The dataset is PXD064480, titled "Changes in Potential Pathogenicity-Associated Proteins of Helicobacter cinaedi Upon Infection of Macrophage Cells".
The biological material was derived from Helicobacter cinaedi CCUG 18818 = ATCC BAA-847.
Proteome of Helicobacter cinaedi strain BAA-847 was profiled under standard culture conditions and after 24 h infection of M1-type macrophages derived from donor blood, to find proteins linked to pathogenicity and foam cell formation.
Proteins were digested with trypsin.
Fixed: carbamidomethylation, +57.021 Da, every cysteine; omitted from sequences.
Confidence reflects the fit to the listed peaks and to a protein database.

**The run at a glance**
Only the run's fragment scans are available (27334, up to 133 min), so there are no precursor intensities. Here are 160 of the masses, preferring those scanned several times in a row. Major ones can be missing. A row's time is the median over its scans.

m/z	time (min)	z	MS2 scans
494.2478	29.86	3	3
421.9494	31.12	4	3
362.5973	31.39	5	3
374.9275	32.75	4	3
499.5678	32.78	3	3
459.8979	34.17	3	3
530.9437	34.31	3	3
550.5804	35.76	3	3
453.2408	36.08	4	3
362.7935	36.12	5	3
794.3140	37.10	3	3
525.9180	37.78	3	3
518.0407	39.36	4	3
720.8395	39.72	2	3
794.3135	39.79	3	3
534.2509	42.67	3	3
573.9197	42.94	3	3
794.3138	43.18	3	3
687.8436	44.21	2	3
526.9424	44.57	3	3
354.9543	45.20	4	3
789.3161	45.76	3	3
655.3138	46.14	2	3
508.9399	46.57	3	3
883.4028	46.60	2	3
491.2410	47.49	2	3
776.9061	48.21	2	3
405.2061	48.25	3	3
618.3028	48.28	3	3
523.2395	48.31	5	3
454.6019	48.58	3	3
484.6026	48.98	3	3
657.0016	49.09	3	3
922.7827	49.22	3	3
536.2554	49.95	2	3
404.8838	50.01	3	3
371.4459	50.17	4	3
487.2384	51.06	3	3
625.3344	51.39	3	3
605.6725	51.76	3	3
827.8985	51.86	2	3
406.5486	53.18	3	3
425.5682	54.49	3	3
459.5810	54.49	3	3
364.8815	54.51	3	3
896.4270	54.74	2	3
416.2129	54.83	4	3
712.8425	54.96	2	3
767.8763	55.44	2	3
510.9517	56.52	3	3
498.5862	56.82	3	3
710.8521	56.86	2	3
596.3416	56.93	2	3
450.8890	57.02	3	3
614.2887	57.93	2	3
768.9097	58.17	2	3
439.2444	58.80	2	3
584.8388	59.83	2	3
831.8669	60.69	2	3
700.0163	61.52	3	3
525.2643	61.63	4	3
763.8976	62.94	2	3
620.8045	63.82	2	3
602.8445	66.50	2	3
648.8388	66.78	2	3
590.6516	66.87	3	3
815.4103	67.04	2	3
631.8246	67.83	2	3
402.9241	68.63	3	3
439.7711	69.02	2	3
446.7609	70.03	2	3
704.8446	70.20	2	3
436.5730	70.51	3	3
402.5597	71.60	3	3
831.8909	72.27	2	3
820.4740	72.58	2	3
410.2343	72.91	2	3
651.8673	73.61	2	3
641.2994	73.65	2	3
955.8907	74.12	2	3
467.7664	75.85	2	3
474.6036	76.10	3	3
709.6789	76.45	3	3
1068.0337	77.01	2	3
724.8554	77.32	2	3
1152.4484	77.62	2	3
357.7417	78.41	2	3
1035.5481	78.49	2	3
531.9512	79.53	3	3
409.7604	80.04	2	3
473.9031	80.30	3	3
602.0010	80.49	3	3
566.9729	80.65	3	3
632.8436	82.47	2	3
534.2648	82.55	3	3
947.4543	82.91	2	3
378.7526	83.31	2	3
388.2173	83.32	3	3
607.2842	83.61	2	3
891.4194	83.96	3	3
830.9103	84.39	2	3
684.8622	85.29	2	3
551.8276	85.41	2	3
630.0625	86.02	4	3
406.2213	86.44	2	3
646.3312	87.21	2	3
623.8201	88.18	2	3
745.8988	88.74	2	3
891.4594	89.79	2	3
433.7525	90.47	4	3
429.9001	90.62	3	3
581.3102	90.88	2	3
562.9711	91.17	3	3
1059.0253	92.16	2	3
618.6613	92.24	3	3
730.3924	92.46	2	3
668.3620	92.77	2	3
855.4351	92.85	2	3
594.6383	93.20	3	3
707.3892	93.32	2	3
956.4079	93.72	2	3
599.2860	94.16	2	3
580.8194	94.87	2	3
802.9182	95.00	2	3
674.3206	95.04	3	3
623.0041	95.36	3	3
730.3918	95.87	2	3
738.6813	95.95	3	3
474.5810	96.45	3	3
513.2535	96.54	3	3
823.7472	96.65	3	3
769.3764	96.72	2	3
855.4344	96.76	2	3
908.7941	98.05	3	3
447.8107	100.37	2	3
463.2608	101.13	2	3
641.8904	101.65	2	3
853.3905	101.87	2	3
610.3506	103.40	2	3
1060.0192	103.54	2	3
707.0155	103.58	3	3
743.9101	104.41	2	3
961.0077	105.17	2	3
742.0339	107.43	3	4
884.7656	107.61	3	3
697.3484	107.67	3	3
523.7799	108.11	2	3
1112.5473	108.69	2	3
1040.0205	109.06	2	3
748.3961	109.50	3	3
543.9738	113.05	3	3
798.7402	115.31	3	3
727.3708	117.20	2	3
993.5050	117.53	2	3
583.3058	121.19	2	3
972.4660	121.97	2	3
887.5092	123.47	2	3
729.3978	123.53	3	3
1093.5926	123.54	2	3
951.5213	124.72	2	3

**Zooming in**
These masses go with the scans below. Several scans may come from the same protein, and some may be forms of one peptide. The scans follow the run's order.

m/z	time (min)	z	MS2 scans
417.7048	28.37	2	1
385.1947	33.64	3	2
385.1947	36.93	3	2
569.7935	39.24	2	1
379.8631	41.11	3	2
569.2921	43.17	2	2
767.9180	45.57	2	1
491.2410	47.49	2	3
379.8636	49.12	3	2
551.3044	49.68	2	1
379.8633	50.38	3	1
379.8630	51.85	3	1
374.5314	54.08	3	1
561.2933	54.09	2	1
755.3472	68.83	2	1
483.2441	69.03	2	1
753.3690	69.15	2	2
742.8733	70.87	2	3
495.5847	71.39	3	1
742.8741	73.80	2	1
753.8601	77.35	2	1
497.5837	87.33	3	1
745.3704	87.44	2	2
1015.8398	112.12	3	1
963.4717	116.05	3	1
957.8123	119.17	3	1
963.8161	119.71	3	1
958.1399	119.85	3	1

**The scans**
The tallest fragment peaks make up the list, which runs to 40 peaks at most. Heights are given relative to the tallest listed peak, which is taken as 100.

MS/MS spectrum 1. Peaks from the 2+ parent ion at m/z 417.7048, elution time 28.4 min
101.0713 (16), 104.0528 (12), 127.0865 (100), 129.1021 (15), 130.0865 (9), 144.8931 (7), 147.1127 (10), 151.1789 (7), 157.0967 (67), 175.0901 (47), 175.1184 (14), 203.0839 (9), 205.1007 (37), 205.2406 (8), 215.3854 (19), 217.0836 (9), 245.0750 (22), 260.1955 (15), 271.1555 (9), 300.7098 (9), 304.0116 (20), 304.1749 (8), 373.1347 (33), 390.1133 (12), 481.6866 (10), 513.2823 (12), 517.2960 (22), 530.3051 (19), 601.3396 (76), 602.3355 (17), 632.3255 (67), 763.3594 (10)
Annotated peaks: 147.1127 [y1 +K], 260.1955 [y2 +L], 517.2960 [y4 +EQ], 632.3255 [y5 +D], 763.3594 [y6 +M], 203.0839 [b2 +AM], 129.1021 [y1-H2O], 130.0865 [y1-NH3], 175.0901 [a2], 373.1347 [internal-DEQ], 101.0713 [imm Q], 104.0528 [imm M]
Proposed sequence: AMDEQLK, uncertain / AMDEQIK, uncertain
The sequence fits with Ile and with Leu.

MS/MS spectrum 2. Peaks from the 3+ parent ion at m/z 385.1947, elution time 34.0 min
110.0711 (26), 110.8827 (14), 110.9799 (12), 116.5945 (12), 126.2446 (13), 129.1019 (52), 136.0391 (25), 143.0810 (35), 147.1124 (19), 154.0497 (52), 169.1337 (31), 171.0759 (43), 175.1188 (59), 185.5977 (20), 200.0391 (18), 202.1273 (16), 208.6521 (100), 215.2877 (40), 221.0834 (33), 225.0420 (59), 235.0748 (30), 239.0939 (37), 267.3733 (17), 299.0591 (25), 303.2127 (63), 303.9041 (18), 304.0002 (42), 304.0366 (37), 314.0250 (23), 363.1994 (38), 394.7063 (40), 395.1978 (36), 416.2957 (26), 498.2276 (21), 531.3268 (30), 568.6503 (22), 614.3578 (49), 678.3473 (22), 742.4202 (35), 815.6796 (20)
Annotated peaks: 175.1188 [y1 +R], 303.2127 [y2 +K], 416.2957 [y3 +I], 208.6521 [y3²⁺], 531.3268 [y4 +D], 678.3473 [y5 +M[+15.9949]], 235.0748 [b2 +SM[+15.9949]], 614.3578 [y5-CH4SO], 742.4202 [y6-CH4SO], 394.7063 [y6-H2O²⁺], 395.1978 [y6-NH3²⁺], 171.0759 [b2-CH4SO]
Proposed sequence: SM[+15.9949]IQM[+15.9949]DIKR, secure

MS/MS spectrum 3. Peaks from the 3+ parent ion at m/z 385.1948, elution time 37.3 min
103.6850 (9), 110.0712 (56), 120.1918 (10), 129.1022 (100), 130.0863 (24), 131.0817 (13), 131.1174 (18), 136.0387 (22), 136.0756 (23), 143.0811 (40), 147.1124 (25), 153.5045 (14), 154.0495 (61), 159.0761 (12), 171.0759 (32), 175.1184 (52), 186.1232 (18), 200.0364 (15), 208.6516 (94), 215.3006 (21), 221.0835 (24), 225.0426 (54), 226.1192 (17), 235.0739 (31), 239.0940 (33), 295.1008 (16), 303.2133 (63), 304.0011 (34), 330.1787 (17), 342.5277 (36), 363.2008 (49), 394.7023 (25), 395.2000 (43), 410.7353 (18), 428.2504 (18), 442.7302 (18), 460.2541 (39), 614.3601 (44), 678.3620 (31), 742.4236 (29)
Same precursor as scan 2, but 3 min later. The peaks in common include that scan's b2, y1, y2, y3²⁺ and y5.
Annotated peaks: 175.1184 [y1 +R], 303.2133 [y2 +K], 208.6516 [y3²⁺ +I], 678.3620 [y5 +M[+15.9949]D], 460.2541 [y7²⁺ +IQ], 235.0739 [b2 +SM[+15.9949]], 614.3601 [y5-CH4SO], 742.4236 [y6-CH4SO], 394.7023 [y6-H2O²⁺], 395.2000 [y6-NH3²⁺], 171.0759 [b2-CH4SO]
Proposed sequence: SM[+15.9949]IQM[+15.9949]DIKR, secure

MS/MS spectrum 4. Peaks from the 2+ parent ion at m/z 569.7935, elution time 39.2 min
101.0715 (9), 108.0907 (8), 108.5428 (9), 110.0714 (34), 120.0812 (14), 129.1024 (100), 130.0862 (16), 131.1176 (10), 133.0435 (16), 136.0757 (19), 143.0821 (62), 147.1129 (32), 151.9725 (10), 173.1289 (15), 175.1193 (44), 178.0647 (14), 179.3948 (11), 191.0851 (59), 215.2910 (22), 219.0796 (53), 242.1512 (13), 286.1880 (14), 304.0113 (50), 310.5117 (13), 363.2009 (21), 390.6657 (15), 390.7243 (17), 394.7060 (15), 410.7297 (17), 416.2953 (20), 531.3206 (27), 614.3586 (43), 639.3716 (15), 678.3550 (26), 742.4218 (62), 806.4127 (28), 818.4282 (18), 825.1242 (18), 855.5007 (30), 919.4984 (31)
Annotated peaks: 175.1193 [y1 +R], 416.2953 [y3 +IK], 531.3206 [y4 +D], 678.3550 [y5 +M[+15.9949]], 806.4127 [y6 +Q], 919.4984 [y7 +I], 219.0796 [b2 +SM], 286.1880 [y2-NH3], 614.3586 [y5-CH4SO], 394.7060 [y6-H2O²⁺], 855.5007 [y7-CH4SO], 191.0851 [a2], 101.0715 [imm Q]
Proposed sequence: SMIQM[+15.9949]DIKR isolated at M+1, secure

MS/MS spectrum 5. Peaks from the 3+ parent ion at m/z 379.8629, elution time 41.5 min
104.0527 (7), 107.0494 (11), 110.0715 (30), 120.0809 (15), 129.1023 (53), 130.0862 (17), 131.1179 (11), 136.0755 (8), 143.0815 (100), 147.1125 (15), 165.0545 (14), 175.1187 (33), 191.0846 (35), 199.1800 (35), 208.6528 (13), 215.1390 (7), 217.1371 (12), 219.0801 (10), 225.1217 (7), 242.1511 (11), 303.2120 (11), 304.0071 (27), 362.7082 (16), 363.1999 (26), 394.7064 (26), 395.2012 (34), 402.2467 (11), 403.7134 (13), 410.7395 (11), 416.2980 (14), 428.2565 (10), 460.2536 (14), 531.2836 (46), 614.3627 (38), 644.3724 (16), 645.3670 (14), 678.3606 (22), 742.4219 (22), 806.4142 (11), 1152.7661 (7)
Against scan 2, this peptide measures about 16.00 Da lighter. The peaks in common include that scan's y1, y2, y3, y3²⁺ and y5. Moved by the same mass: scan 2's b2 to 219.0801.
Annotated peaks: 175.1187 [y1 +R], 303.2120 [y2 +K], 416.2980 [y3 +I], 208.6528 [y3²⁺], 678.3606 [y5 +M[+15.9949]D], 806.4142 [y6 +Q], 403.7134 [y6²⁺], 460.2536 [y7²⁺ +I], 219.0801 [b2 +SM], 614.3627 [y5-CH4SO], 742.4219 [y6-CH4SO], 394.7064 [y6-H2O²⁺], 395.2012 [y6-NH3²⁺], 428.2565 [y7-CH4SO²⁺], 191.0846 [a2], 104.0527 [imm M]
Proposed sequence: SMIQM[+15.9949]DIKR, secure

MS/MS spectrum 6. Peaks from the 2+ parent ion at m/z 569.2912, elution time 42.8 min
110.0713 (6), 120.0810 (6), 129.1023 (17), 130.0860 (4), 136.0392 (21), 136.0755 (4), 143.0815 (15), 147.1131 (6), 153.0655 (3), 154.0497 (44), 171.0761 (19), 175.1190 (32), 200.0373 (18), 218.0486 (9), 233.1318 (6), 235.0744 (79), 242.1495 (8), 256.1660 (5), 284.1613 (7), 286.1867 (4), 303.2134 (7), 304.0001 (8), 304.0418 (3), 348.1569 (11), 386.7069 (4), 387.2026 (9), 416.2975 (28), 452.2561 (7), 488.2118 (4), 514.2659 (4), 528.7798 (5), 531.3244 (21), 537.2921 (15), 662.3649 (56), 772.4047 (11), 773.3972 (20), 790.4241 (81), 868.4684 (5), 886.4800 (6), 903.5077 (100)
The same neutral mass as scan 5, at another charge. A modification may sit on another residue here, which would move the fragments between the two sites. Shared peaks include that scan's y1, y2 and y3.
Annotated peaks: 175.1190 [y1 +R], 303.2134 [y2 +K], 416.2975 [y3 +I], 531.3244 [y4 +D], 662.3649 [y5 +M], 790.4241 [y6 +Q], 903.5077 [y7 +I], 452.2561 [y7²⁺], 235.0744 [b2 +SM[+15.9949]], 348.1569 [b3 +I], 286.1867 [y2-NH3], 773.3972 [y6-NH3], 386.7069 [y6-H2O²⁺], 387.2026 [y6-NH3²⁺], 886.4800 [y7-NH3], 171.0761 [b2-CH4SO], 284.1613 [b3-CH4SO], 537.2921 [precursor-CH4SO²⁺], 242.1495 [internal-IQ]
Proposed sequence: SM[+15.9949]IQMDIKR, secure

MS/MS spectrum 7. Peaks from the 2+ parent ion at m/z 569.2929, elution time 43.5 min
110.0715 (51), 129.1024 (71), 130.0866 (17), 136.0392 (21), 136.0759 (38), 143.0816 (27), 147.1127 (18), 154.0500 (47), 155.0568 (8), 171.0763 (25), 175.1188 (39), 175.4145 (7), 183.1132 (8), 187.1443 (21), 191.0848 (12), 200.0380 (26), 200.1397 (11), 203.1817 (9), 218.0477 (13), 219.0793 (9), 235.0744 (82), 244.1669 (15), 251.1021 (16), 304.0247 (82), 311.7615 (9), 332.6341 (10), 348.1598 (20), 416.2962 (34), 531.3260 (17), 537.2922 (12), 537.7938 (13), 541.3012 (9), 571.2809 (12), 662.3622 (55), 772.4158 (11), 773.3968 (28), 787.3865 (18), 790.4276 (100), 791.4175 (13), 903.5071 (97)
Same precursor as scan 6. The peaks in common include scan 6's b2, b3, y1, y3, y4, y5, y6 and y7.
Annotated peaks: 175.1188 [y1 +R], 416.2962 [y3 +IK], 531.3260 [y4 +D], 662.3622 [y5 +M], 790.4276 [y6 +Q], 903.5071 [y7 +I], 235.0744 [b2 +SM[+15.9949]], 348.1598 [b3 +I], 772.4158 [y6-H2O], 773.3968 [y6-NH3], 171.0763 [b2-CH4SO], 537.2922 [precursor-CH4SO²⁺], 537.7938 [precursor-CH4SO²⁺+i]
Proposed sequence: SM[+15.9949]IQMDIKR, secure

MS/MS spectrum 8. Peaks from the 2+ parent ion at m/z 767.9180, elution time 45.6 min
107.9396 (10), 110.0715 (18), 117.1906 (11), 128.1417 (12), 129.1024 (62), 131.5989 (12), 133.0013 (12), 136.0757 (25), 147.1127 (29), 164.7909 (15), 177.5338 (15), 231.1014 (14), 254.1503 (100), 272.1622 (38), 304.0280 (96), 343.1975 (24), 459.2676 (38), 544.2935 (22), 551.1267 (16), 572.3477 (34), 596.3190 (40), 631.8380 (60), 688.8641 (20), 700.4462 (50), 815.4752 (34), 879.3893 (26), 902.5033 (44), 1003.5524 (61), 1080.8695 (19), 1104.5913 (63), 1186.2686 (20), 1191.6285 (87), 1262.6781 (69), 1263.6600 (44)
Annotated peaks: 459.2676 [y4], 572.3477 [y5 +I], 700.4462 [y6 +K], 815.4752 [y7 +D], 902.5033 [y8 +S], 1003.5524 [y9 +T], 1104.5913 [y10 +T], 1191.6285 [y11 +S], 596.3190 [y11²⁺], 1262.6781 [y12 +A], 631.8380 [y12²⁺], 272.1622 [b3 +ASI], 343.1975 [b4 +A], 544.2935 [y10-NH3²⁺], 254.1503 [b3-H2O]
Proposed sequence: ASIASTTSDKIGQVR isolated at M+1, secure

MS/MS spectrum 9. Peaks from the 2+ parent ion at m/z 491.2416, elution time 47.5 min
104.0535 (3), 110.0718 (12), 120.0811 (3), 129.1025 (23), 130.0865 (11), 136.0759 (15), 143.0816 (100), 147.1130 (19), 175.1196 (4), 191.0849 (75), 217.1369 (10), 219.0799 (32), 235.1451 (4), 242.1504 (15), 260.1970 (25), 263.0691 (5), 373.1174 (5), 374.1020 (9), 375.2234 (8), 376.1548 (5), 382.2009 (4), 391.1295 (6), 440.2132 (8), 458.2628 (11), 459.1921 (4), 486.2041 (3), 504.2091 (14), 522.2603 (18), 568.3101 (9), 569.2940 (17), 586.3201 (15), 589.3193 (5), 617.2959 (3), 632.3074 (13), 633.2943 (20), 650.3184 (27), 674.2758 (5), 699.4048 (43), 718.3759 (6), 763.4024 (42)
Relative to scan 5, the neutral mass is about 156.10 Da lighter. Recurring here: that scan's b2. Moved by the same mass, divided by the ion's charge: scan 5's y2 to 147.1130 (y1 here), y3 to 260.1970 (y2 here), y5 to 522.2603 (y4 here), y6 to 650.3184 (y5 here), y7²⁺ to 382.2009 (y6²⁺ here).
Annotated peaks: 147.1130 [y1 +K], 260.1970 [y2 +I], 375.2234 [y3 +D], 522.2603 [y4 +M[+15.9949]], 650.3184 [y5 +Q], 763.4024 [y6 +I], 382.2009 [y6²⁺], 219.0799 [b2 +SM], 129.1025 [y1-H2O], 130.0865 [y1-NH3], 458.2628 [y4-CH4SO], 586.3201 [y5-CH4SO], 632.3074 [y5-H2O], 633.2943 [y5-NH3], 699.4048 [y6-CH4SO], 191.0849 [a2], 242.1504 [internal-IQ], 263.0691 [internal-M[+15.9949]D], 376.1548 [internal-M[+15.9949]DI], 391.1295 [internal-QM[+15.9949]D], 504.2091 [internal-IQM[+15.9949]D], 104.0535 [imm M]
Proposed sequence: SMIQM[+15.9949]DIK, secure

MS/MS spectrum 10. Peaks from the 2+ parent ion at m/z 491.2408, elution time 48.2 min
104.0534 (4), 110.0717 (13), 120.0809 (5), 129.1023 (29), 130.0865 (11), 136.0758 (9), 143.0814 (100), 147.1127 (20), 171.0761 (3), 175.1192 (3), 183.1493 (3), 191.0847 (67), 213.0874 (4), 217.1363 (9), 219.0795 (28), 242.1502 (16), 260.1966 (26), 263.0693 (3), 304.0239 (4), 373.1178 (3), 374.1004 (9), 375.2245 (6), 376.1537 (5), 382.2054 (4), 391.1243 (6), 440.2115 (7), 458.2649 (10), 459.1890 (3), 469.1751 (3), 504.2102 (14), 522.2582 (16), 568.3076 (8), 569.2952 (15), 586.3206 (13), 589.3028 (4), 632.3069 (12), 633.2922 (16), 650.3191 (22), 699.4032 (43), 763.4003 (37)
Same precursor as scan 9. Recurring here: that scan's b2, y1, y2, y3, y4, y5, y6 and y6²⁺.
Annotated peaks: 147.1127 [y1 +K], 260.1966 [y2 +I], 375.2245 [y3 +D], 522.2582 [y4 +M[+15.9949]], 650.3191 [y5 +Q], 763.4003 [y6 +I], 382.2054 [y6²⁺], 219.0795 [b2 +SM], 129.1023 [y1-H2O], 130.0865 [y1-NH3], 586.3206 [y5-CH4SO], 632.3069 [y5-H2O], 633.2922 [y5-NH3], 699.4032 [y6-CH4SO], 191.0847 [a2], 242.1502 [internal-IQ], 263.0693 [internal-M[+15.9949]D], 376.1537 [internal-M[+15.9949]DI], 504.2102 [internal-IQM[+15.9949]D], 104.0534 [imm M]
Proposed sequence: SMIQM[+15.9949]DIK, secure

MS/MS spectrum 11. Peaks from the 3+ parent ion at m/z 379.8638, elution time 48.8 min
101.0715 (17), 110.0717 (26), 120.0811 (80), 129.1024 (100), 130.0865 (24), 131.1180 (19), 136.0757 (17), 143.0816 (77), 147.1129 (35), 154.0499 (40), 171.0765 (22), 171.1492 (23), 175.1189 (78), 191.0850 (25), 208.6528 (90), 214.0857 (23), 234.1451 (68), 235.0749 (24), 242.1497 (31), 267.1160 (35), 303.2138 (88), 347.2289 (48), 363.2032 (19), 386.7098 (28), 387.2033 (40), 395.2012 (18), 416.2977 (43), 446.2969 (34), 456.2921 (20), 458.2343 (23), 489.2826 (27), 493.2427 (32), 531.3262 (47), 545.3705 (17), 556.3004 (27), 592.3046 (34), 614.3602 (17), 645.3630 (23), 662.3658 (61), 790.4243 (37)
Same neutral mass as scan 7, at another charge, but 5 min later. Recurring here: scan 7's b2, y1, y3, y4, y5 and y6.
Annotated peaks: 175.1189 [y1 +R], 303.2138 [y2 +K], 416.2977 [y3 +I], 208.6528 [y3²⁺], 531.3262 [y4 +D], 662.3658 [y5 +M], 790.4243 [y6 +Q], 235.0749 [b2 +SM[+15.9949]], 386.7098 [y6-H2O²⁺], 387.2033 [y6-NH3²⁺], 171.0765 [b2-CH4SO], 101.0715 [imm Q]
Proposed sequence: SM[+15.9949]IQMDIKR, secure

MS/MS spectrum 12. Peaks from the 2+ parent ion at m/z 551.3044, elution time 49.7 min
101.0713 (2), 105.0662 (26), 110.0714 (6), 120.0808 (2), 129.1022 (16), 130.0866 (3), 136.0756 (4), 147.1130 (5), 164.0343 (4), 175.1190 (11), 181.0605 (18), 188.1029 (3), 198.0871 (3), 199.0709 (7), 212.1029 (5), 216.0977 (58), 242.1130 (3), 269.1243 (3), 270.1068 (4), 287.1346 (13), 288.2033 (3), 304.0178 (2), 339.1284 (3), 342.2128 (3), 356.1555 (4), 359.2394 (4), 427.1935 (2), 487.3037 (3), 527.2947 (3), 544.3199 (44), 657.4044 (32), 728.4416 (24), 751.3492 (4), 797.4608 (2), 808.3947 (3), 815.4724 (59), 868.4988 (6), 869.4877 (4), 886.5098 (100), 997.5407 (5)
Annotated peaks: 175.1190 [y1 +R], 288.2033 [y2 +I], 359.2394 [y3 +A], 487.3037 [y4 +Q], 544.3199 [y5 +G], 657.4044 [y6 +L], 728.4416 [y7 +A], 815.4724 [y8 +S], 886.5098 [y9 +A], 216.0977 [b2 +SQ], 287.1346 [b3 +A], 342.2128 [y3-NH3], 527.2947 [y5-NH3], 797.4608 [y8-H2O], 868.4988 [y9-H2O], 869.4877 [y9-NH3], 997.5407 [y10-NH3], 198.0871 [b2-H2O], 199.0709 [b2-NH3], 269.1243 [b3-H2O], 270.1068 [b3-NH3], 356.1555 [b4-H2O], 427.1935 [b5-H2O], 188.1029 [a2], 101.0713 [imm Q]
Proposed sequence: SQASALGQAIR, secure

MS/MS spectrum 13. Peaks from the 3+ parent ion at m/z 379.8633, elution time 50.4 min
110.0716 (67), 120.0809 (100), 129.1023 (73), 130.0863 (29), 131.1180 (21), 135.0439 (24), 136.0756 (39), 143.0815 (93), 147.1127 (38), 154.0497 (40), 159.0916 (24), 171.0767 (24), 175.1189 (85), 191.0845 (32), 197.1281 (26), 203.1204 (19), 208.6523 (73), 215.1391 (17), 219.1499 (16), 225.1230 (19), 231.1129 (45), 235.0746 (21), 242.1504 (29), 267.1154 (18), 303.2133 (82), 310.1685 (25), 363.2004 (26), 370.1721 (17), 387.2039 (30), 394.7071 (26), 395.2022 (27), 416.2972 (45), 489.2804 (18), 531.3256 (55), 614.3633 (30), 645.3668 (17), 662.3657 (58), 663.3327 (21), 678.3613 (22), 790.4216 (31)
Same neutral mass as scan 6, in a different charge state, but 8 min later. The peaks in common include that scan's b2, y1, y2, y3, y4, y5 and y6.
Annotated peaks: 175.1189 [y1 +R], 303.2133 [y2 +K], 416.2972 [y3 +I], 208.6523 [y3²⁺], 531.3256 [y4 +D], 662.3657 [y5 +M], 790.4216 [y6 +Q], 235.0746 [b2 +SM[+15.9949]], 387.2039 [y6-NH3²⁺], 171.0767 [b2-CH4SO]
Proposed sequence: SM[+15.9949]IQMDIKR, secure

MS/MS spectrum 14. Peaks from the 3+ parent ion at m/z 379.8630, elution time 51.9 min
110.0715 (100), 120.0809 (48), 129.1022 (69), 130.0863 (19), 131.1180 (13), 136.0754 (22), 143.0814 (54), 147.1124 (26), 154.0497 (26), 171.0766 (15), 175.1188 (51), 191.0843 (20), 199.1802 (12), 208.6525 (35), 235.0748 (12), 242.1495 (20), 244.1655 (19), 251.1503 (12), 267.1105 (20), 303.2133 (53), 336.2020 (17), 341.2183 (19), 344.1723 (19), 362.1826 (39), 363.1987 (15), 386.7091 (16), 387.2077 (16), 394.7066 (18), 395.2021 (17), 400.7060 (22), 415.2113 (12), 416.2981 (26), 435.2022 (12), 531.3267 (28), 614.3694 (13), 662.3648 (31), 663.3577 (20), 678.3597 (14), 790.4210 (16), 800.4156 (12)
The same precursor as scan 5, but 10 min later. A modification may sit on another residue here, which would move the fragments between the two sites. Recurring here: scan 5's y1, y2, y3 and y3²⁺.
Annotated peaks: 175.1188 [y1 +R], 303.2133 [y2 +K], 416.2981 [y3 +I], 208.6525 [y3²⁺], 531.3267 [y4 +D], 662.3648 [y5 +M], 790.4210 [y6 +Q], 235.0748 [b2 +SM[+15.9949]], 386.7091 [y6-H2O²⁺], 171.0766 [b2-CH4SO]
Proposed sequence: SM[+15.9949]IQMDIKR, probable

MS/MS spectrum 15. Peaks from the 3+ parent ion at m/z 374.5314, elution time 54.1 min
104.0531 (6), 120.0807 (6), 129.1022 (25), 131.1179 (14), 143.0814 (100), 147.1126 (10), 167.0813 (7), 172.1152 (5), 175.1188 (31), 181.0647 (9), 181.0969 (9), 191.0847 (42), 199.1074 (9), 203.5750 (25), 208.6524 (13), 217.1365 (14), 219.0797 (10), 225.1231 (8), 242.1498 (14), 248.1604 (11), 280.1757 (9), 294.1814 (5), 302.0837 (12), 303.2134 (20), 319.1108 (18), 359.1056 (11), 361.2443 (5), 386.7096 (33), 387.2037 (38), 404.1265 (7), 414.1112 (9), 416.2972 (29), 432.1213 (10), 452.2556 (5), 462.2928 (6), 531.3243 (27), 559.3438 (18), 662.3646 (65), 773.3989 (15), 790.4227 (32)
Relative to scan 5, the neutral mass is about 15.99 Da lighter. Recurring here: that scan's b2, y1, y2, y3 and y3²⁺. Shifted by that mass, divided by the ion's charge: scan 5's y5 to 662.3646, y6 to 790.4227, y7²⁺ to 452.2556.
Annotated peaks: 175.1188 [y1 +R], 303.2134 [y2 +K], 416.2972 [y3 +I], 208.6524 [y3²⁺], 531.3243 [y4 +D], 662.3646 [y5 +M], 790.4227 [y6 +Q], 452.2556 [y7²⁺ +I], 219.0797 [b2 +SM], 773.3989 [y6-NH3], 386.7096 [y6-H2O²⁺], 387.2037 [y6-NH3²⁺], 191.0847 [a2], 242.1498 [internal-IQ], 104.0531 [imm M]
Proposed sequence: SMIQMDIKR, secure

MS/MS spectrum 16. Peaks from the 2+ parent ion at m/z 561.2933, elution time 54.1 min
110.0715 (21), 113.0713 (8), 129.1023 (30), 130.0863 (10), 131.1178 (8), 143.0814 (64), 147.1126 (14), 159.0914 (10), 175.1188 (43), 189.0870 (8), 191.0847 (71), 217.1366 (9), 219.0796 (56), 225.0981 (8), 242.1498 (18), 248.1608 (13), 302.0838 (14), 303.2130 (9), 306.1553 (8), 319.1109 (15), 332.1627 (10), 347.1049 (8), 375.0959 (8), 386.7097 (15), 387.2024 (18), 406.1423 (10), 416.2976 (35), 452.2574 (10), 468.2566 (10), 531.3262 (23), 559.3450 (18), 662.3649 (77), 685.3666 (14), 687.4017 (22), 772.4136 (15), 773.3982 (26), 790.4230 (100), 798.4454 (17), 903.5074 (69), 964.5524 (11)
The same neutral mass as scan 15, in a different charge state and at about the same time. Shared peaks include that scan's b2, y1, y2, y3, y4, y5, y6 and y7²⁺.
Annotated peaks: 175.1188 [y1 +R], 303.2130 [y2 +K], 416.2976 [y3 +I], 531.3262 [y4 +D], 662.3649 [y5 +M], 790.4230 [y6 +Q], 903.5074 [y7 +I], 452.2574 [y7²⁺], 219.0796 [b2 +SM], 332.1627 [b3 +I], 772.4136 [y6-H2O], 773.3982 [y6-NH3], 386.7097 [y6-H2O²⁺], 387.2024 [y6-NH3²⁺], 191.0847 [a2], 242.1498 [internal-IQ]
Proposed sequence: SMIQMDIKR, secure

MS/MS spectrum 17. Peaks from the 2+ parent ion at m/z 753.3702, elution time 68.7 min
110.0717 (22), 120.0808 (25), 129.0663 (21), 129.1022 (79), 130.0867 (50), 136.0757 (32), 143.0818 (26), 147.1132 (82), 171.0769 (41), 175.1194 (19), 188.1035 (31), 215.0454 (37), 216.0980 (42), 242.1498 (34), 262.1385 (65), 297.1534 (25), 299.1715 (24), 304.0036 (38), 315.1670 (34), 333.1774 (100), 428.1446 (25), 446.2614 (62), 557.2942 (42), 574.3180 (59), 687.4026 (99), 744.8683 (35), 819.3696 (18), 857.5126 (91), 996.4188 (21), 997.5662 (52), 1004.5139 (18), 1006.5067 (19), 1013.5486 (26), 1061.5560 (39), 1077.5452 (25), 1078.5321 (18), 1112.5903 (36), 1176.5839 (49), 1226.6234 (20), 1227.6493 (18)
Annotated peaks: 147.1132 [y1 +K], 262.1385 [y2 +D], 333.1774 [y3 +A], 446.2614 [y4 +I], 574.3180 [y5 +Q], 687.4026 [y6 +I], 857.5126 [y8 +GI], 1061.5560 [y10 +GM[+15.9949]], 1176.5839 [y11 +D], 216.0980 [b2 +NT], 129.1022 [y1-H2O], 130.0867 [y1-NH3], 315.1670 [y3-H2O], 557.2942 [y5-NH3], 997.5662 [y10-CH4SO], 1112.5903 [y11-CH4SO], 428.1446 [b4-NH3], 188.1035 [a2], 242.1498 [internal-IQ]
Proposed sequence: NTNDGM[+15.9949]GIIQIADK, secure

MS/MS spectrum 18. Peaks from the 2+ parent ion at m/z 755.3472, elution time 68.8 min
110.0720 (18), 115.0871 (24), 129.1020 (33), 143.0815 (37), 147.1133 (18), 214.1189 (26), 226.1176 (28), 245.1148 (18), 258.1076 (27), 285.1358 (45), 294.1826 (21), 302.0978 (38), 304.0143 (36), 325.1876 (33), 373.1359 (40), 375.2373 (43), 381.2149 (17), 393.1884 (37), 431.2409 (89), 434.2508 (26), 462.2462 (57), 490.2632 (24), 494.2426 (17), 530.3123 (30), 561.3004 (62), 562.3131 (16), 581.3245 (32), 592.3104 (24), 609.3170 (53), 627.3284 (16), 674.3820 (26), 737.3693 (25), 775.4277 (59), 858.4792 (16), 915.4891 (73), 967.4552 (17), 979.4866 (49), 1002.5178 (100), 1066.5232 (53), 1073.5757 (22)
Annotated peaks: 375.2373 [y3 +SLR], 490.2632 [y4 +D], 561.3004 [y5 +A], 674.3820 [y6 +I], 775.4277 [y7 +T], 979.4866 [y9 +GM[+15.9949]], 1066.5232 [y10 +S], 143.0815 [b2 +AA], 258.1076 [b3 +D], 373.1359 [b4 +D], 915.4891 [y9-CH4SO], 1002.5178 [y10-CH4SO], 115.0871 [a2], 302.0978 [internal-ADD]
Proposed sequence: AADDASGM[+15.9949]TIADSLR, secure

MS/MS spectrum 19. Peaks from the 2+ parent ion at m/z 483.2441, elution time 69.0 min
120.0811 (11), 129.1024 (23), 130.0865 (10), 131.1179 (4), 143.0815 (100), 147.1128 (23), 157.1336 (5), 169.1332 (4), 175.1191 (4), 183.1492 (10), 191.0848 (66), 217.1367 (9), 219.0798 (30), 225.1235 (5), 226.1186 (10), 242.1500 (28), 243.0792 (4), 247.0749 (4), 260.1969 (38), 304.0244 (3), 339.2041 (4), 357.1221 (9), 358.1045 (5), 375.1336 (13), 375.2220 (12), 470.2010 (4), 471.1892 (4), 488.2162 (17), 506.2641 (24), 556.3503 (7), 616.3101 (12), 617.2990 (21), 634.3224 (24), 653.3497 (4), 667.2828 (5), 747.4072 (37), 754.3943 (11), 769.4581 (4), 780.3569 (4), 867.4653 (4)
Relative to scan 10, this peptide measures about 15.99 Da lighter. Shared peaks include that scan's b2, y1, y2 and y3. Shifted by that mass: that scan's y4 to 506.2641, y5 to 634.3224, y6 to 747.4072.
Annotated peaks: 147.1128 [y1 +K], 260.1969 [y2 +I], 375.2220 [y3 +D], 506.2641 [y4 +M], 634.3224 [y5 +Q], 747.4072 [y6 +I], 219.0798 [b2 +SM], 129.1024 [y1-H2O], 130.0865 [y1-NH3], 616.3101 [y5-H2O], 617.2990 [y5-NH3], 191.0848 [a2], 242.1500 [internal-IQ], 247.0749 [internal-MD], 375.1336 [internal-QMD], 488.2162 [internal-IQMD]
Proposed sequence: SMIQMDIK, secure

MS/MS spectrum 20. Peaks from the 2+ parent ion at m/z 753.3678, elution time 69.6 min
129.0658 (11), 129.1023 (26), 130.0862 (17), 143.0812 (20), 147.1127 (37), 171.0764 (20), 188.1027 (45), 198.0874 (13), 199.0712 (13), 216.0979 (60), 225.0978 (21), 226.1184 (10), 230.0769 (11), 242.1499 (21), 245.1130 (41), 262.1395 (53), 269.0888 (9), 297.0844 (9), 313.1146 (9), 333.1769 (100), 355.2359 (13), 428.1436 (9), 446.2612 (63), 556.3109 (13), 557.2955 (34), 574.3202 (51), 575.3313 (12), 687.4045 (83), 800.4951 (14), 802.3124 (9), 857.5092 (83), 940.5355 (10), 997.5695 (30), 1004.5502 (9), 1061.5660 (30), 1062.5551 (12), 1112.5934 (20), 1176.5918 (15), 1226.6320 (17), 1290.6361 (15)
The same precursor as scan 17. Recurring here: that scan's y2, y3, y4, y5, y6, y8, y10 and y11.
Annotated peaks: 147.1127 [y1 +K], 262.1395 [y2 +D], 333.1769 [y3 +A], 446.2612 [y4 +I], 574.3202 [y5 +Q], 687.4045 [y6 +I], 800.4951 [y7 +I], 857.5092 [y8 +G], 1004.5502 [y9 +M[+15.9949]], 1061.5660 [y10 +G], 1176.5918 [y11 +D], 1290.6361 [y12 +N], 216.0979 [b2 +NT], 129.1023 [y1-H2O], 130.0862 [y1-NH3], 245.1130 [y2-NH3], 556.3109 [y5-H2O], 557.2955 [y5-NH3], 997.5695 [y10-CH4SO], 1112.5934 [y11-CH4SO], 1226.6320 [y12-CH4SO], 198.0874 [b2-H2O], 199.0712 [b2-NH3], 313.1146 [b3-NH3], 428.1436 [b4-NH3], 188.1027 [a2], 230.0769 [internal-ND], 242.1499 [internal-IQ], 355.2359 [internal-IIQ]
Proposed sequence: NTNDGM[+15.9949]GIIQIADK, secure

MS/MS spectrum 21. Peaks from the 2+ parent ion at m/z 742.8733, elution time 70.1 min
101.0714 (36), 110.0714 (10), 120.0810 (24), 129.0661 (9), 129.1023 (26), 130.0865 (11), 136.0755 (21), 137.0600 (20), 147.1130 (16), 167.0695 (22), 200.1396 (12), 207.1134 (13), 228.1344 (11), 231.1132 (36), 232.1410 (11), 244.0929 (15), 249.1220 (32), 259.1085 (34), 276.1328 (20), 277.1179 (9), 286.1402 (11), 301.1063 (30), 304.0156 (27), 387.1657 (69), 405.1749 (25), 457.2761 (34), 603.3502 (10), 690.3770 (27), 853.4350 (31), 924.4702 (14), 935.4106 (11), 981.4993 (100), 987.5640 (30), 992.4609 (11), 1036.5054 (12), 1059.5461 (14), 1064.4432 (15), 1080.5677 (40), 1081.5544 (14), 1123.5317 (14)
Annotated peaks: 147.1130 [y1 +K], 603.3502 [y5], 690.3770 [y6 +S], 853.4350 [y7 +Y], 924.4702 [y8 +A], 981.4993 [y9 +G], 1080.5677 [y10 +V], 277.1179 [b2 +EF], 405.1749 [b3 +Q], 129.1023 [y1-H2O], 130.0865 [y1-NH3], 259.1085 [b2-H2O], 387.1657 [b3-H2O], 249.1220 [a2], 129.0661 [internal-GA], 200.1396 [internal-QV-CO], 228.1344 [internal-QV], 276.1328 [internal-FQ], 101.0714 [imm Q], 120.0810 [imm F], 136.0755 [imm Y]
Proposed sequence: EFQVGAYSNQTIK, secure

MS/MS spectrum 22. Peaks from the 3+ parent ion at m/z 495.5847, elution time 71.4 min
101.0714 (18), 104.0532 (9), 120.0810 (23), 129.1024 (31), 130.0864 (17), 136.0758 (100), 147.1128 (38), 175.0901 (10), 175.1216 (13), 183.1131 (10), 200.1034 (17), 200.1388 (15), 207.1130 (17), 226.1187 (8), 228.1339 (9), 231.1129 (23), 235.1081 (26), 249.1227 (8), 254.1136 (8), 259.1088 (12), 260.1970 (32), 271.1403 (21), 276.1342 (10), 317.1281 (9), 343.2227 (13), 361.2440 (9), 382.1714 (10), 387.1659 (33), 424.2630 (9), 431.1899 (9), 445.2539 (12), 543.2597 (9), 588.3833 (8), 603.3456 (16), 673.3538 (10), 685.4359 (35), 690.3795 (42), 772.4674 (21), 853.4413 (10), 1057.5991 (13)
Same neutral mass as scan 21, at another charge. The peaks in common include scan 21's y1, y5, y6 and y7.
Annotated peaks: 147.1128 [y1 +K], 260.1970 [y2 +I], 361.2440 [y3 +T], 603.3456 [y5 +NQ], 690.3795 [y6 +S], 853.4413 [y7 +Y], 129.1024 [y1-H2O], 130.0864 [y1-NH3], 673.3538 [y6-NH3], 259.1088 [b2-H2O], 387.1659 [b3-H2O], 543.2597 [b5-H2O], 249.1227 [a2], 200.1388 [internal-QV-CO], 207.1130 [internal-AY-CO], 228.1339 [internal-QV], 235.1081 [internal-AY], 276.1342 [internal-FQ], 431.1899 [internal-SNQT], 101.0714 [imm Q], 120.0810 [imm F], 136.0758 [imm Y]
Proposed sequence: EFQVGAYSNQTIK, secure
Looks chimeric with: MANLGDISPSVVKR, charge 3, m/z 496.27; its peaks: 317.1281 [b3], 588.3833 [y5], 685.4359 [y6], 772.4674 [y7], 1057.5991 [y10]

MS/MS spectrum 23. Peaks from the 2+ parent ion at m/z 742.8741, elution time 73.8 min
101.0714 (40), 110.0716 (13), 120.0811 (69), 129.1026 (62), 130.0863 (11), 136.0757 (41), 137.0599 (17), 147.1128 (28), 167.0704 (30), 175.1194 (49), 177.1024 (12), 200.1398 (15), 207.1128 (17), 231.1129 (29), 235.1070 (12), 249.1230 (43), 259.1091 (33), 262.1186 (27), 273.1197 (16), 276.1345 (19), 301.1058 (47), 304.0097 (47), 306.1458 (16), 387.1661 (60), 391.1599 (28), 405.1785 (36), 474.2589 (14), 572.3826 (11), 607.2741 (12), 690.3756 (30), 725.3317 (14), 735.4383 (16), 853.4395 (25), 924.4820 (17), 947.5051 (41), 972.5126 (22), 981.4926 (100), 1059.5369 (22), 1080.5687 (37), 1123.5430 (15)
The same neutral mass as scan 22, at another charge, but 2 min later. The peaks in common include that scan's y1, y6 and y7.
Annotated peaks: 147.1128 [y1 +K], 690.3756 [y6], 853.4395 [y7 +Y], 924.4820 [y8 +A], 981.4926 [y9 +G], 1080.5687 [y10 +V], 405.1785 [b3 +EFQ], 129.1026 [y1-H2O], 130.0863 [y1-NH3], 259.1091 [b2-H2O], 387.1661 [b3-H2O], 249.1230 [a2], 207.1128 [internal-AY-CO], 235.1070 [internal-AY], 276.1345 [internal-FQ], 101.0714 [imm Q], 120.0811 [imm F], 136.0757 [imm Y]
Proposed sequence: EFQVGAYSNQTIK, secure

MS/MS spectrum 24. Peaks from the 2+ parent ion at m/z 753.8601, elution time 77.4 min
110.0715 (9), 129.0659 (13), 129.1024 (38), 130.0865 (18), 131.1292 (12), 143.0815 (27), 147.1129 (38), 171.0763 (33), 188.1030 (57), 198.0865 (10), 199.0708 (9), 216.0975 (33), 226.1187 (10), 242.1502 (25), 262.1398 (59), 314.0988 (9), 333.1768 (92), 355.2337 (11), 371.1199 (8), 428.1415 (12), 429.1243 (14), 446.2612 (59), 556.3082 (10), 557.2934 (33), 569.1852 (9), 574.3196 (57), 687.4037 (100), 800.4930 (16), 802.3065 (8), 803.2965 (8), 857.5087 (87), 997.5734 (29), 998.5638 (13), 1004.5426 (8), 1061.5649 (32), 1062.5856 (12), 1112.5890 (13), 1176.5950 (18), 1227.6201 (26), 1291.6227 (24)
Compared with scan 17, this peptide measures about 0.98 Da heavier. Recurring here: that scan's y2, y3, y4, y5, y6, y8, y10 and y11.
Annotated peaks: 147.1129 [y1 +K], 262.1398 [y2 +D], 333.1768 [y3 +A], 446.2612 [y4 +I], 574.3196 [y5 +Q], 687.4037 [y6 +I], 800.4930 [y7 +I], 857.5087 [y8 +G], 1004.5426 [y9 +M[+15.9949]], 1061.5649 [y10 +G], 1176.5950 [y11 +D], 1291.6227 [y12 +N[+0.9840]], 216.0975 [b2 +NT], 129.1024 [y1-H2O], 130.0865 [y1-NH3], 556.3082 [y5-H2O], 557.2934 [y5-NH3], 997.5734 [y10-CH4SO], 1112.5890 [y11-CH4SO], 1227.6201 [y12-CH4SO], 198.0865 [b2-H2O], 199.0708 [b2-NH3], 314.0988 [b3-NH3], 428.1415 [b4-H2O], 429.1243 [b4-NH3], 802.3065 [b8-H2O], 188.1030 [a2], 242.1502 [internal-IQ], 355.2337 [internal-IIQ]
Proposed sequence: NTN[+0.9840]DGM[+15.9949]GIIQIADK, secure

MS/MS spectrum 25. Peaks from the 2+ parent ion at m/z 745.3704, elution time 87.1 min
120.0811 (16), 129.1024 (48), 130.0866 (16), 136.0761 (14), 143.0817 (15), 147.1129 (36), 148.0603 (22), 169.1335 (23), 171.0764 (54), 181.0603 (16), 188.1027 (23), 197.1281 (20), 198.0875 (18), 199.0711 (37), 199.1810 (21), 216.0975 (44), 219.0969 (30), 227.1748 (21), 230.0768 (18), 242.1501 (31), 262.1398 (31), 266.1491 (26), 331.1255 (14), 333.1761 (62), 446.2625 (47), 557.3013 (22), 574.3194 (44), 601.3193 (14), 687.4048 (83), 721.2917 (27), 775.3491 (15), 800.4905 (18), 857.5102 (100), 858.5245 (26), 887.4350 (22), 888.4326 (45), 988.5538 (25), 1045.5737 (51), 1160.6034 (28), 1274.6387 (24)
Against scan 20, the neutral mass is about 15.99 Da lighter. Recurring here: scan 20's y1, y2, y3, y4, y5, y6, y7 and y8. Shifted by that mass: scan 20's y9 to 988.5538, y10 to 1045.5737, y11 to 1160.6034, y12 to 1274.6387.
Annotated peaks: 147.1129 [y1 +K], 262.1398 [y2 +D], 333.1761 [y3 +A], 446.2625 [y4 +I], 574.3194 [y5 +Q], 687.4048 [y6 +I], 800.4905 [y7 +I], 857.5102 [y8 +G], 988.5538 [y9 +M], 1045.5737 [y10 +G], 1160.6034 [y11 +D], 1274.6387 [y12 +N], 216.0975 [b2 +NT], 129.1024 [y1-H2O], 130.0866 [y1-NH3], 557.3013 [y5-NH3], 198.0875 [b2-H2O], 199.0711 [b2-NH3], 188.1027 [a2], 199.1810 [internal-II-CO], 227.1748 [internal-II], 230.0768 [internal-ND], 242.1501 [internal-IQ], 331.1255 [internal-TND]
Proposed sequence: NTNDGMGIIQIADK, secure

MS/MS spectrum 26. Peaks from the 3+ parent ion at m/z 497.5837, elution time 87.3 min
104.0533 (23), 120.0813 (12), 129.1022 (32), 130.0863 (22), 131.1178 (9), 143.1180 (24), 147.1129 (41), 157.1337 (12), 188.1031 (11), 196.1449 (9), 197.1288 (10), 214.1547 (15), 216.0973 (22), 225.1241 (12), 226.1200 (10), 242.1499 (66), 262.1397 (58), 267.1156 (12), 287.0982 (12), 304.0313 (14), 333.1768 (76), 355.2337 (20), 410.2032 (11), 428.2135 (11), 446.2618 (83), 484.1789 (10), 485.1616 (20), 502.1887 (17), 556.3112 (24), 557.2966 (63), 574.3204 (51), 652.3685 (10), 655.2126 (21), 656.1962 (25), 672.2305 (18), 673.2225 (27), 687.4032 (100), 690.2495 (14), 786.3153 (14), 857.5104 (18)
Annotated peaks: 147.1129 [y1 +K], 262.1397 [y2 +D], 333.1768 [y3 +A], 446.2618 [y4 +I], 574.3204 [y5 +Q], 687.4032 [y6 +I], 857.5104 [y8 +GI], 216.0973 [b2 +NT], 502.1887 [b5 +NDG], 690.2495 [b7 +MG], 129.1022 [y1-H2O], 130.0863 [y1-NH3], 556.3112 [y5-H2O], 557.2966 [y5-NH3], 484.1789 [b5-H2O], 485.1616 [b5-NH3], 673.2225 [b7-NH3], 786.3153 [b8-NH3], 188.1031 [a2], 214.1547 [internal-IQ-CO], 242.1499 [internal-IQ], 287.0982 [internal-NDG], 355.2337 [internal-IIQ], 428.2135 [internal-QIAD], 104.0533 [imm M]
Proposed sequence: NTNDGMGIIQIADK isolated at M+1, secure

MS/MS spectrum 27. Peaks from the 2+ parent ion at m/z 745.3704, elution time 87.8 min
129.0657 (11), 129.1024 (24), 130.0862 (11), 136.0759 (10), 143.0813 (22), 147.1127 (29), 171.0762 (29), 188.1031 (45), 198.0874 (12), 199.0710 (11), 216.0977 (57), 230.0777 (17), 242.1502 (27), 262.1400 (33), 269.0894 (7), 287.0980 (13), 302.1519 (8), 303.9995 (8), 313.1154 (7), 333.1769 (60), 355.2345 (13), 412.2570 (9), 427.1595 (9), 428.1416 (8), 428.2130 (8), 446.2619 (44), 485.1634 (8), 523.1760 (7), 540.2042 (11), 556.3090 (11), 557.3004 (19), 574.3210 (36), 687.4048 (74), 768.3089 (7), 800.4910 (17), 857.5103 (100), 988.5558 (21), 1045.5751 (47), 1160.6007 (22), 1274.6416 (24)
Same precursor as scan 25. Recurring here: scan 25's y5, y6, y7, y8, y9, y10, y11 and y12.
Annotated peaks: 147.1127 [y1 +K], 262.1400 [y2 +D], 333.1769 [y3 +A], 446.2619 [y4 +I], 574.3210 [y5 +Q], 687.4048 [y6 +I], 800.4910 [y7 +I], 857.5103 [y8 +G], 988.5558 [y9 +M], 1045.5751 [y10 +G], 1160.6007 [y11 +D], 1274.6416 [y12 +N], 216.0977 [b2 +NT], 129.1024 [y1-H2O], 130.0862 [y1-NH3], 556.3090 [y5-H2O], 198.0874 [b2-H2O], 199.0710 [b2-NH3], 313.1154 [b3-NH3], 427.1595 [b4-H2O], 428.1416 [b4-NH3], 485.1634 [b5-NH3], 188.1031 [a2], 230.0777 [internal-ND], 242.1502 [internal-IQ], 287.0980 [internal-NDG], 302.1519 [internal-MGI], 355.2345 [internal-IIQ], 412.2570 [internal-GIIQ], 428.2130 [internal-QIAD]
Proposed sequence: NTNDGMGIIQIADK, secure

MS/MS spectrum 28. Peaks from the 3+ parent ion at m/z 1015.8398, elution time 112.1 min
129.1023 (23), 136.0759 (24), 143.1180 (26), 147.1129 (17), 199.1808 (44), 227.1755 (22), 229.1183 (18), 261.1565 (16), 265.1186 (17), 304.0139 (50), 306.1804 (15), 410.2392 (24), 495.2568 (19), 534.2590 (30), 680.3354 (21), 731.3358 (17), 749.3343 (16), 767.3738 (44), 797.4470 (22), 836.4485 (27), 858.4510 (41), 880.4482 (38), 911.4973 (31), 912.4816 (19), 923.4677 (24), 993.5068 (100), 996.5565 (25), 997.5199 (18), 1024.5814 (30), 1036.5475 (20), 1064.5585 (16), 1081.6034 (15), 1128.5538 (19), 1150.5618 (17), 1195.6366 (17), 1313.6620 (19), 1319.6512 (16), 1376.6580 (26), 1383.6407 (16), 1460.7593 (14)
Annotated peaks: 147.1129 [y1 +K], 261.1565 [y2 +N], 495.2568 [y4 +FS], 680.3354 [y6 +GQ], 767.3738 [y7 +S], 880.4482 [y8 +L], 1064.5585 [y10 +AL], 1383.6407 [y13 +N[+0.9840]GM[+15.9949]], 797.4470 [b7], 911.4973 [b8 +N], 1024.5814 [b9 +I], 1081.6034 [b10 +G], 1195.6366 [b11 +N], 129.1023 [y1-H2O], 1319.6512 [y13-CH4SO], 136.0759 [imm Y]
Proposed sequence: RLIEGLDNIGNTTTYN[+0.9840]GM[+15.9949]ALLSGQFSNK isolated at M+1, probable

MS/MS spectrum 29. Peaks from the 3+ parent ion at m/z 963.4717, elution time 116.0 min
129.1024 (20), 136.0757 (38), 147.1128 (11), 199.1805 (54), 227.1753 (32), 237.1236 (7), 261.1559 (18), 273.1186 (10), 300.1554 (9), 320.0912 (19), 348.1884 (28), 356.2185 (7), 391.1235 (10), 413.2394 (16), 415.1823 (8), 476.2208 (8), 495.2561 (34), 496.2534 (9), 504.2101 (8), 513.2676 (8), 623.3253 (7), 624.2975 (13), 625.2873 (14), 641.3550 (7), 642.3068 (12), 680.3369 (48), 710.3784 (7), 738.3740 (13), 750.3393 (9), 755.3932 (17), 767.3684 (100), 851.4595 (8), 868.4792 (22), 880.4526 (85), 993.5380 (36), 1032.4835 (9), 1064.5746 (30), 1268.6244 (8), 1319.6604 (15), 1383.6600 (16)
Annotated peaks: 147.1128 [y1 +K], 261.1559 [y2 +N], 348.1884 [y3 +S], 495.2561 [y4 +F], 680.3369 [y6 +GQ], 767.3684 [y7 +S], 880.4526 [y8 +L], 993.5380 [y9 +L], 1064.5746 [y10 +A], 1268.6244 [y12 +GM[+15.9949]], 1383.6600 [y13 +N[+0.9840]], 227.1753 [b2 +LI], 356.2185 [b3 +E], 413.2394 [b4 +G], 641.3550 [b6 +LD], 755.3932 [b7 +N], 868.4792 [b8 +I], 129.1024 [y1-H2O], 750.3393 [y7-NH3], 1319.6604 [y13-CH4SO], 738.3740 [b7-NH3], 851.4595 [b8-NH3], 199.1805 [a2], 273.1186 [internal-GNT], 300.1554 [internal-IEG], 320.0912 [internal-N[+0.9840]GM[+15.9949]], 415.1823 [internal-EGLD], 136.0757 [imm Y]
Proposed sequence: LIEGLDNIGNTTTYN[+0.9840]GM[+15.9949]ALLSGQFSNK, probable

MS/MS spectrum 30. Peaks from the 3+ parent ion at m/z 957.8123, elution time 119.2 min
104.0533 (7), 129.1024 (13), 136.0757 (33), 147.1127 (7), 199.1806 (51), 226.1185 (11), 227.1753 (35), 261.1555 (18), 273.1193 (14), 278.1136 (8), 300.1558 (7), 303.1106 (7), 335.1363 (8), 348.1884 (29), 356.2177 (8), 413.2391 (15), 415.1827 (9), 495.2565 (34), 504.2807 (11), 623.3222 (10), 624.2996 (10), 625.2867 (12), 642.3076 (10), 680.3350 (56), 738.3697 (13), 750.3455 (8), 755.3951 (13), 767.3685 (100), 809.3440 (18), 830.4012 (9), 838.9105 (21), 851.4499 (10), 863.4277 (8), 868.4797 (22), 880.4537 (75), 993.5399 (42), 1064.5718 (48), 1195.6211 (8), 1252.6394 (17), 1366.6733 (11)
Against scan 29, the neutral mass is about 16.98 Da lighter. Recurring here: that scan's y2, y3, y4, y6, y7, y8, y9 and y10. Moved by the same mass: that scan's y13 to 1366.6733.
Annotated peaks: 147.1127 [y1 +K], 261.1555 [y2 +N], 348.1884 [y3 +S], 495.2565 [y4 +F], 623.3222 [y5 +Q], 680.3350 [y6 +G], 767.3685 [y7 +S], 880.4537 [y8 +L], 993.5399 [y9 +L], 1064.5718 [y10 +A], 1195.6211 [y11 +M], 1252.6394 [y12 +G], 1366.6733 [y13 +N], 227.1753 [b2 +LI], 356.2177 [b3 +E], 413.2391 [b4 +G], 755.3951 [b7 +LDN], 868.4797 [b8 +I], 129.1024 [y1-H2O], 750.3455 [y7-NH3], 863.4277 [y8-NH3], 738.3697 [b7-NH3], 851.4499 [b8-NH3], 199.1806 [a2], 273.1193 [internal-GNT], 278.1136 [internal-YN], 300.1558 [internal-IEG], 303.1106 [internal-NGM], 335.1363 [internal-YNG], 415.1827 [internal-EGLD], 104.0533 [imm M], 136.0757 [imm Y]
Proposed sequence: LIEGLDNIGNTTTYNGMALLSGQFSNK, secure

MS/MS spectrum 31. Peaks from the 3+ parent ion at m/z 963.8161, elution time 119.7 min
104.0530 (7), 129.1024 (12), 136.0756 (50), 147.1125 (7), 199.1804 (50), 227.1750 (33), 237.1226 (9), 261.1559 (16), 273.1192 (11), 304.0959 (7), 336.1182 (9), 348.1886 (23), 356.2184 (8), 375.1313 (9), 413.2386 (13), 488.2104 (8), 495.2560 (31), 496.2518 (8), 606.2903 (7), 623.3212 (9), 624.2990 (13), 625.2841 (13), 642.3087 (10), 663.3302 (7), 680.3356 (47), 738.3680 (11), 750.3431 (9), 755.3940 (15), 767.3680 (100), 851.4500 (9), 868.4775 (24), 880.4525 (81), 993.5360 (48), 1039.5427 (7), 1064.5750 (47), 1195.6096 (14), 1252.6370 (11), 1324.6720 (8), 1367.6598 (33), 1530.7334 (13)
Annotated peaks: 147.1125 [y1 +K], 261.1559 [y2 +N], 348.1886 [y3 +S], 495.2560 [y4 +F], 623.3212 [y5 +Q], 680.3356 [y6 +G], 767.3680 [y7 +S], 880.4525 [y8 +L], 993.5360 [y9 +L], 1064.5750 [y10 +A], 227.1750 [b2 +LI], 356.2184 [b3 +E], 413.2386 [b4 +G], 755.3940 [b7 +LDN], 868.4775 [b8 +I], 1039.5427 [b10 +GN], 129.1024 [y1-H2O], 606.2903 [y5-NH3], 750.3431 [y7-NH3], 738.3680 [b7-NH3], 851.4500 [b8-NH3], 1324.6720 [b13-H2O], 199.1804 [a2], 273.1192 [internal-GNT], 104.0530 [imm M], 136.0756 [imm Y]
Proposed sequence: LIEGLDNIGNTTTYNGM[+15.9949]ALLSGQFSNK isolated at M+2, probable

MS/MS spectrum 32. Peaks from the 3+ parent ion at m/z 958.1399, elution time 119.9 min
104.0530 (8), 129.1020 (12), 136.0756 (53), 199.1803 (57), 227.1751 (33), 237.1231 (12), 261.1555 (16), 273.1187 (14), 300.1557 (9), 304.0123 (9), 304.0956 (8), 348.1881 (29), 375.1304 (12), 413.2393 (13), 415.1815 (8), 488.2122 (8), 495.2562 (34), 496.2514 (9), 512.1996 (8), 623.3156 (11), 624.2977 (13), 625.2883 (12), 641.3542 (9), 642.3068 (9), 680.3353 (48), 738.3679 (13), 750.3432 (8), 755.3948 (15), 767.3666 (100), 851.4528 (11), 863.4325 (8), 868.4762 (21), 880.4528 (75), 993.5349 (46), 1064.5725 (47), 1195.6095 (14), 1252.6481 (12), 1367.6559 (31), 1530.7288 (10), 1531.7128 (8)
Relative to scan 30, this peptide measures about 0.98 Da heavier. Recurring here: scan 30's y4, y5, y6, y7, y8, y9, y10 and y11. Moved by the same mass: scan 30's y13 to 1367.6559.
Annotated peaks: 261.1555 [y2 +NK], 348.1881 [y3 +S], 495.2562 [y4 +F], 623.3156 [y5 +Q], 680.3353 [y6 +G], 767.3666 [y7 +S], 880.4528 [y8 +L], 993.5349 [y9 +L], 1064.5725 [y10 +A], 1195.6095 [y11 +M], 1367.6559 [y13 +N[+0.9840]G], 1530.7288 [y14 +Y], 227.1751 [b2 +LI], 413.2393 [b4 +EG], 641.3542 [b6 +LD], 755.3948 [b7 +N], 868.4762 [b8 +I], 129.1020 [y1-H2O], 750.3432 [y7-NH3], 863.4325 [y8-NH3], 738.3679 [b7-NH3], 851.4528 [b8-NH3], 199.1803 [a2], 273.1187 [internal-GNT], 300.1557 [internal-IEG], 304.0956 [internal-N[+0.9840]GM], 375.1304 [internal-N[+0.9840]GMA], 415.1815 [internal-EGLD], 104.0530 [imm M], 136.0756 [imm Y]
Proposed sequence: LIEGLDNIGNTTTYN[+0.9840]GMALLSGQFSNK, probable

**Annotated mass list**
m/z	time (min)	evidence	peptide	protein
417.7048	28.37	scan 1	AMDEQLK (I or L uncertain)	Flagellin (A0AAI8MLL7)
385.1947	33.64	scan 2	SM[+15.9949]IQM[+15.9949]DIKR	Flagellin (A0AAI8MLL7)
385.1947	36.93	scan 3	SM[+15.9949]IQM[+15.9949]DIKR	Flagellin (A0AAI8MLL7)
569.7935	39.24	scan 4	SMIQM[+15.9949]DIKR isolated at M+1	Flagellin (A0AAI8MLL7)
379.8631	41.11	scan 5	SMIQM[+15.9949]DIKR	Flagellin (A0AAI8MLL7)
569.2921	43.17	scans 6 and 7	SM[+15.9949]IQMDIKR	Flagellin (A0AAI8MLL7)
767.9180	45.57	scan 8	ASIASTTSDKIGQVR isolated at M+1	Flagellin (A0AAI8MLL7)
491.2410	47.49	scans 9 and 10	SMIQM[+15.9949]DIK	Flagellin (A0AAI8MLL7)
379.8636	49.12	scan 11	SM[+15.9949]IQMDIKR	Flagellin (A0AAI8MLL7)
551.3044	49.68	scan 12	SQASALGQAIR	Flagellin (A0AAI8MLL7)
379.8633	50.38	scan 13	SM[+15.9949]IQMDIKR	Flagellin (A0AAI8MLL7)
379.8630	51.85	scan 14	SM[+15.9949]IQMDIKR	Flagellin (A0AAI8MLL7)
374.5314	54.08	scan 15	SMIQMDIKR	Flagellin (A0AAI8MLL7)
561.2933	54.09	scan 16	SMIQMDIKR	Flagellin (A0AAI8MLL7)
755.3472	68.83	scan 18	AADDASGM[+15.9949]TIADSLR	Flagellin (A0AAI8MLL7)
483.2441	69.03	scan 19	SMIQMDIK	Flagellin (A0AAI8MLL7)
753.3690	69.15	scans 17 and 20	NTNDGM[+15.9949]GIIQIADK	Flagellin (A0AAI8MLL7)
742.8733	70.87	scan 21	EFQVGAYSNQTIK	Flagellin (A0AAI8MLL7)
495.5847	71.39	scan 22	EFQVGAYSNQTIK	Flagellin (A0AAI8MLL7)
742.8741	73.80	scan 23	EFQVGAYSNQTIK	Flagellin (A0AAI8MLL7)
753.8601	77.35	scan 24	NTN[+0.9840]DGM[+15.9949]GIIQIADK	Flagellin (A0AAI8MLL7)
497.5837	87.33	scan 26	NTNDGMGIIQIADK isolated at M+1	Flagellin (A0AAI8MLL7)
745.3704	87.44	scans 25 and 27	NTNDGMGIIQIADK	Flagellin (A0AAI8MLL7)
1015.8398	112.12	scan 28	RLIEGLDNIGNTTTYN[+0.9840]GM[+15.9949]ALLSGQFSNK isolated at M+1	Flagellin (A0AAI8MLL7)
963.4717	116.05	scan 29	LIEGLDNIGNTTTYN[+0.9840]GM[+15.9949]ALLSGQFSNK	Flagellin (A0AAI8MLL7)
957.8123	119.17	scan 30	LIEGLDNIGNTTTYNGMALLSGQFSNK	Flagellin (A0AAI8MLL7)
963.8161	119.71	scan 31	LIEGLDNIGNTTTYNGM[+15.9949]ALLSGQFSNK isolated at M+2	Flagellin (A0AAI8MLL7)
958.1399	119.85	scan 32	LIEGLDNIGNTTTYN[+0.9840]GMALLSGQFSNK	Flagellin (A0AAI8MLL7)

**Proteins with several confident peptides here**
- Scans 1, 2, 3, 4, 5, 6, 7, 8, 9, 10, 11, 12, 13, 14, 15, 16, 17, 18, 19, 20, 21, 22, 23, 24, 25, 26, 27, 28, 29, 30, 31 and 32: 10 peptides of Flagellin (flaA_1, A0AAI8MLL7). These scans cover residues 41-87 and 110-173 of its 507 residues.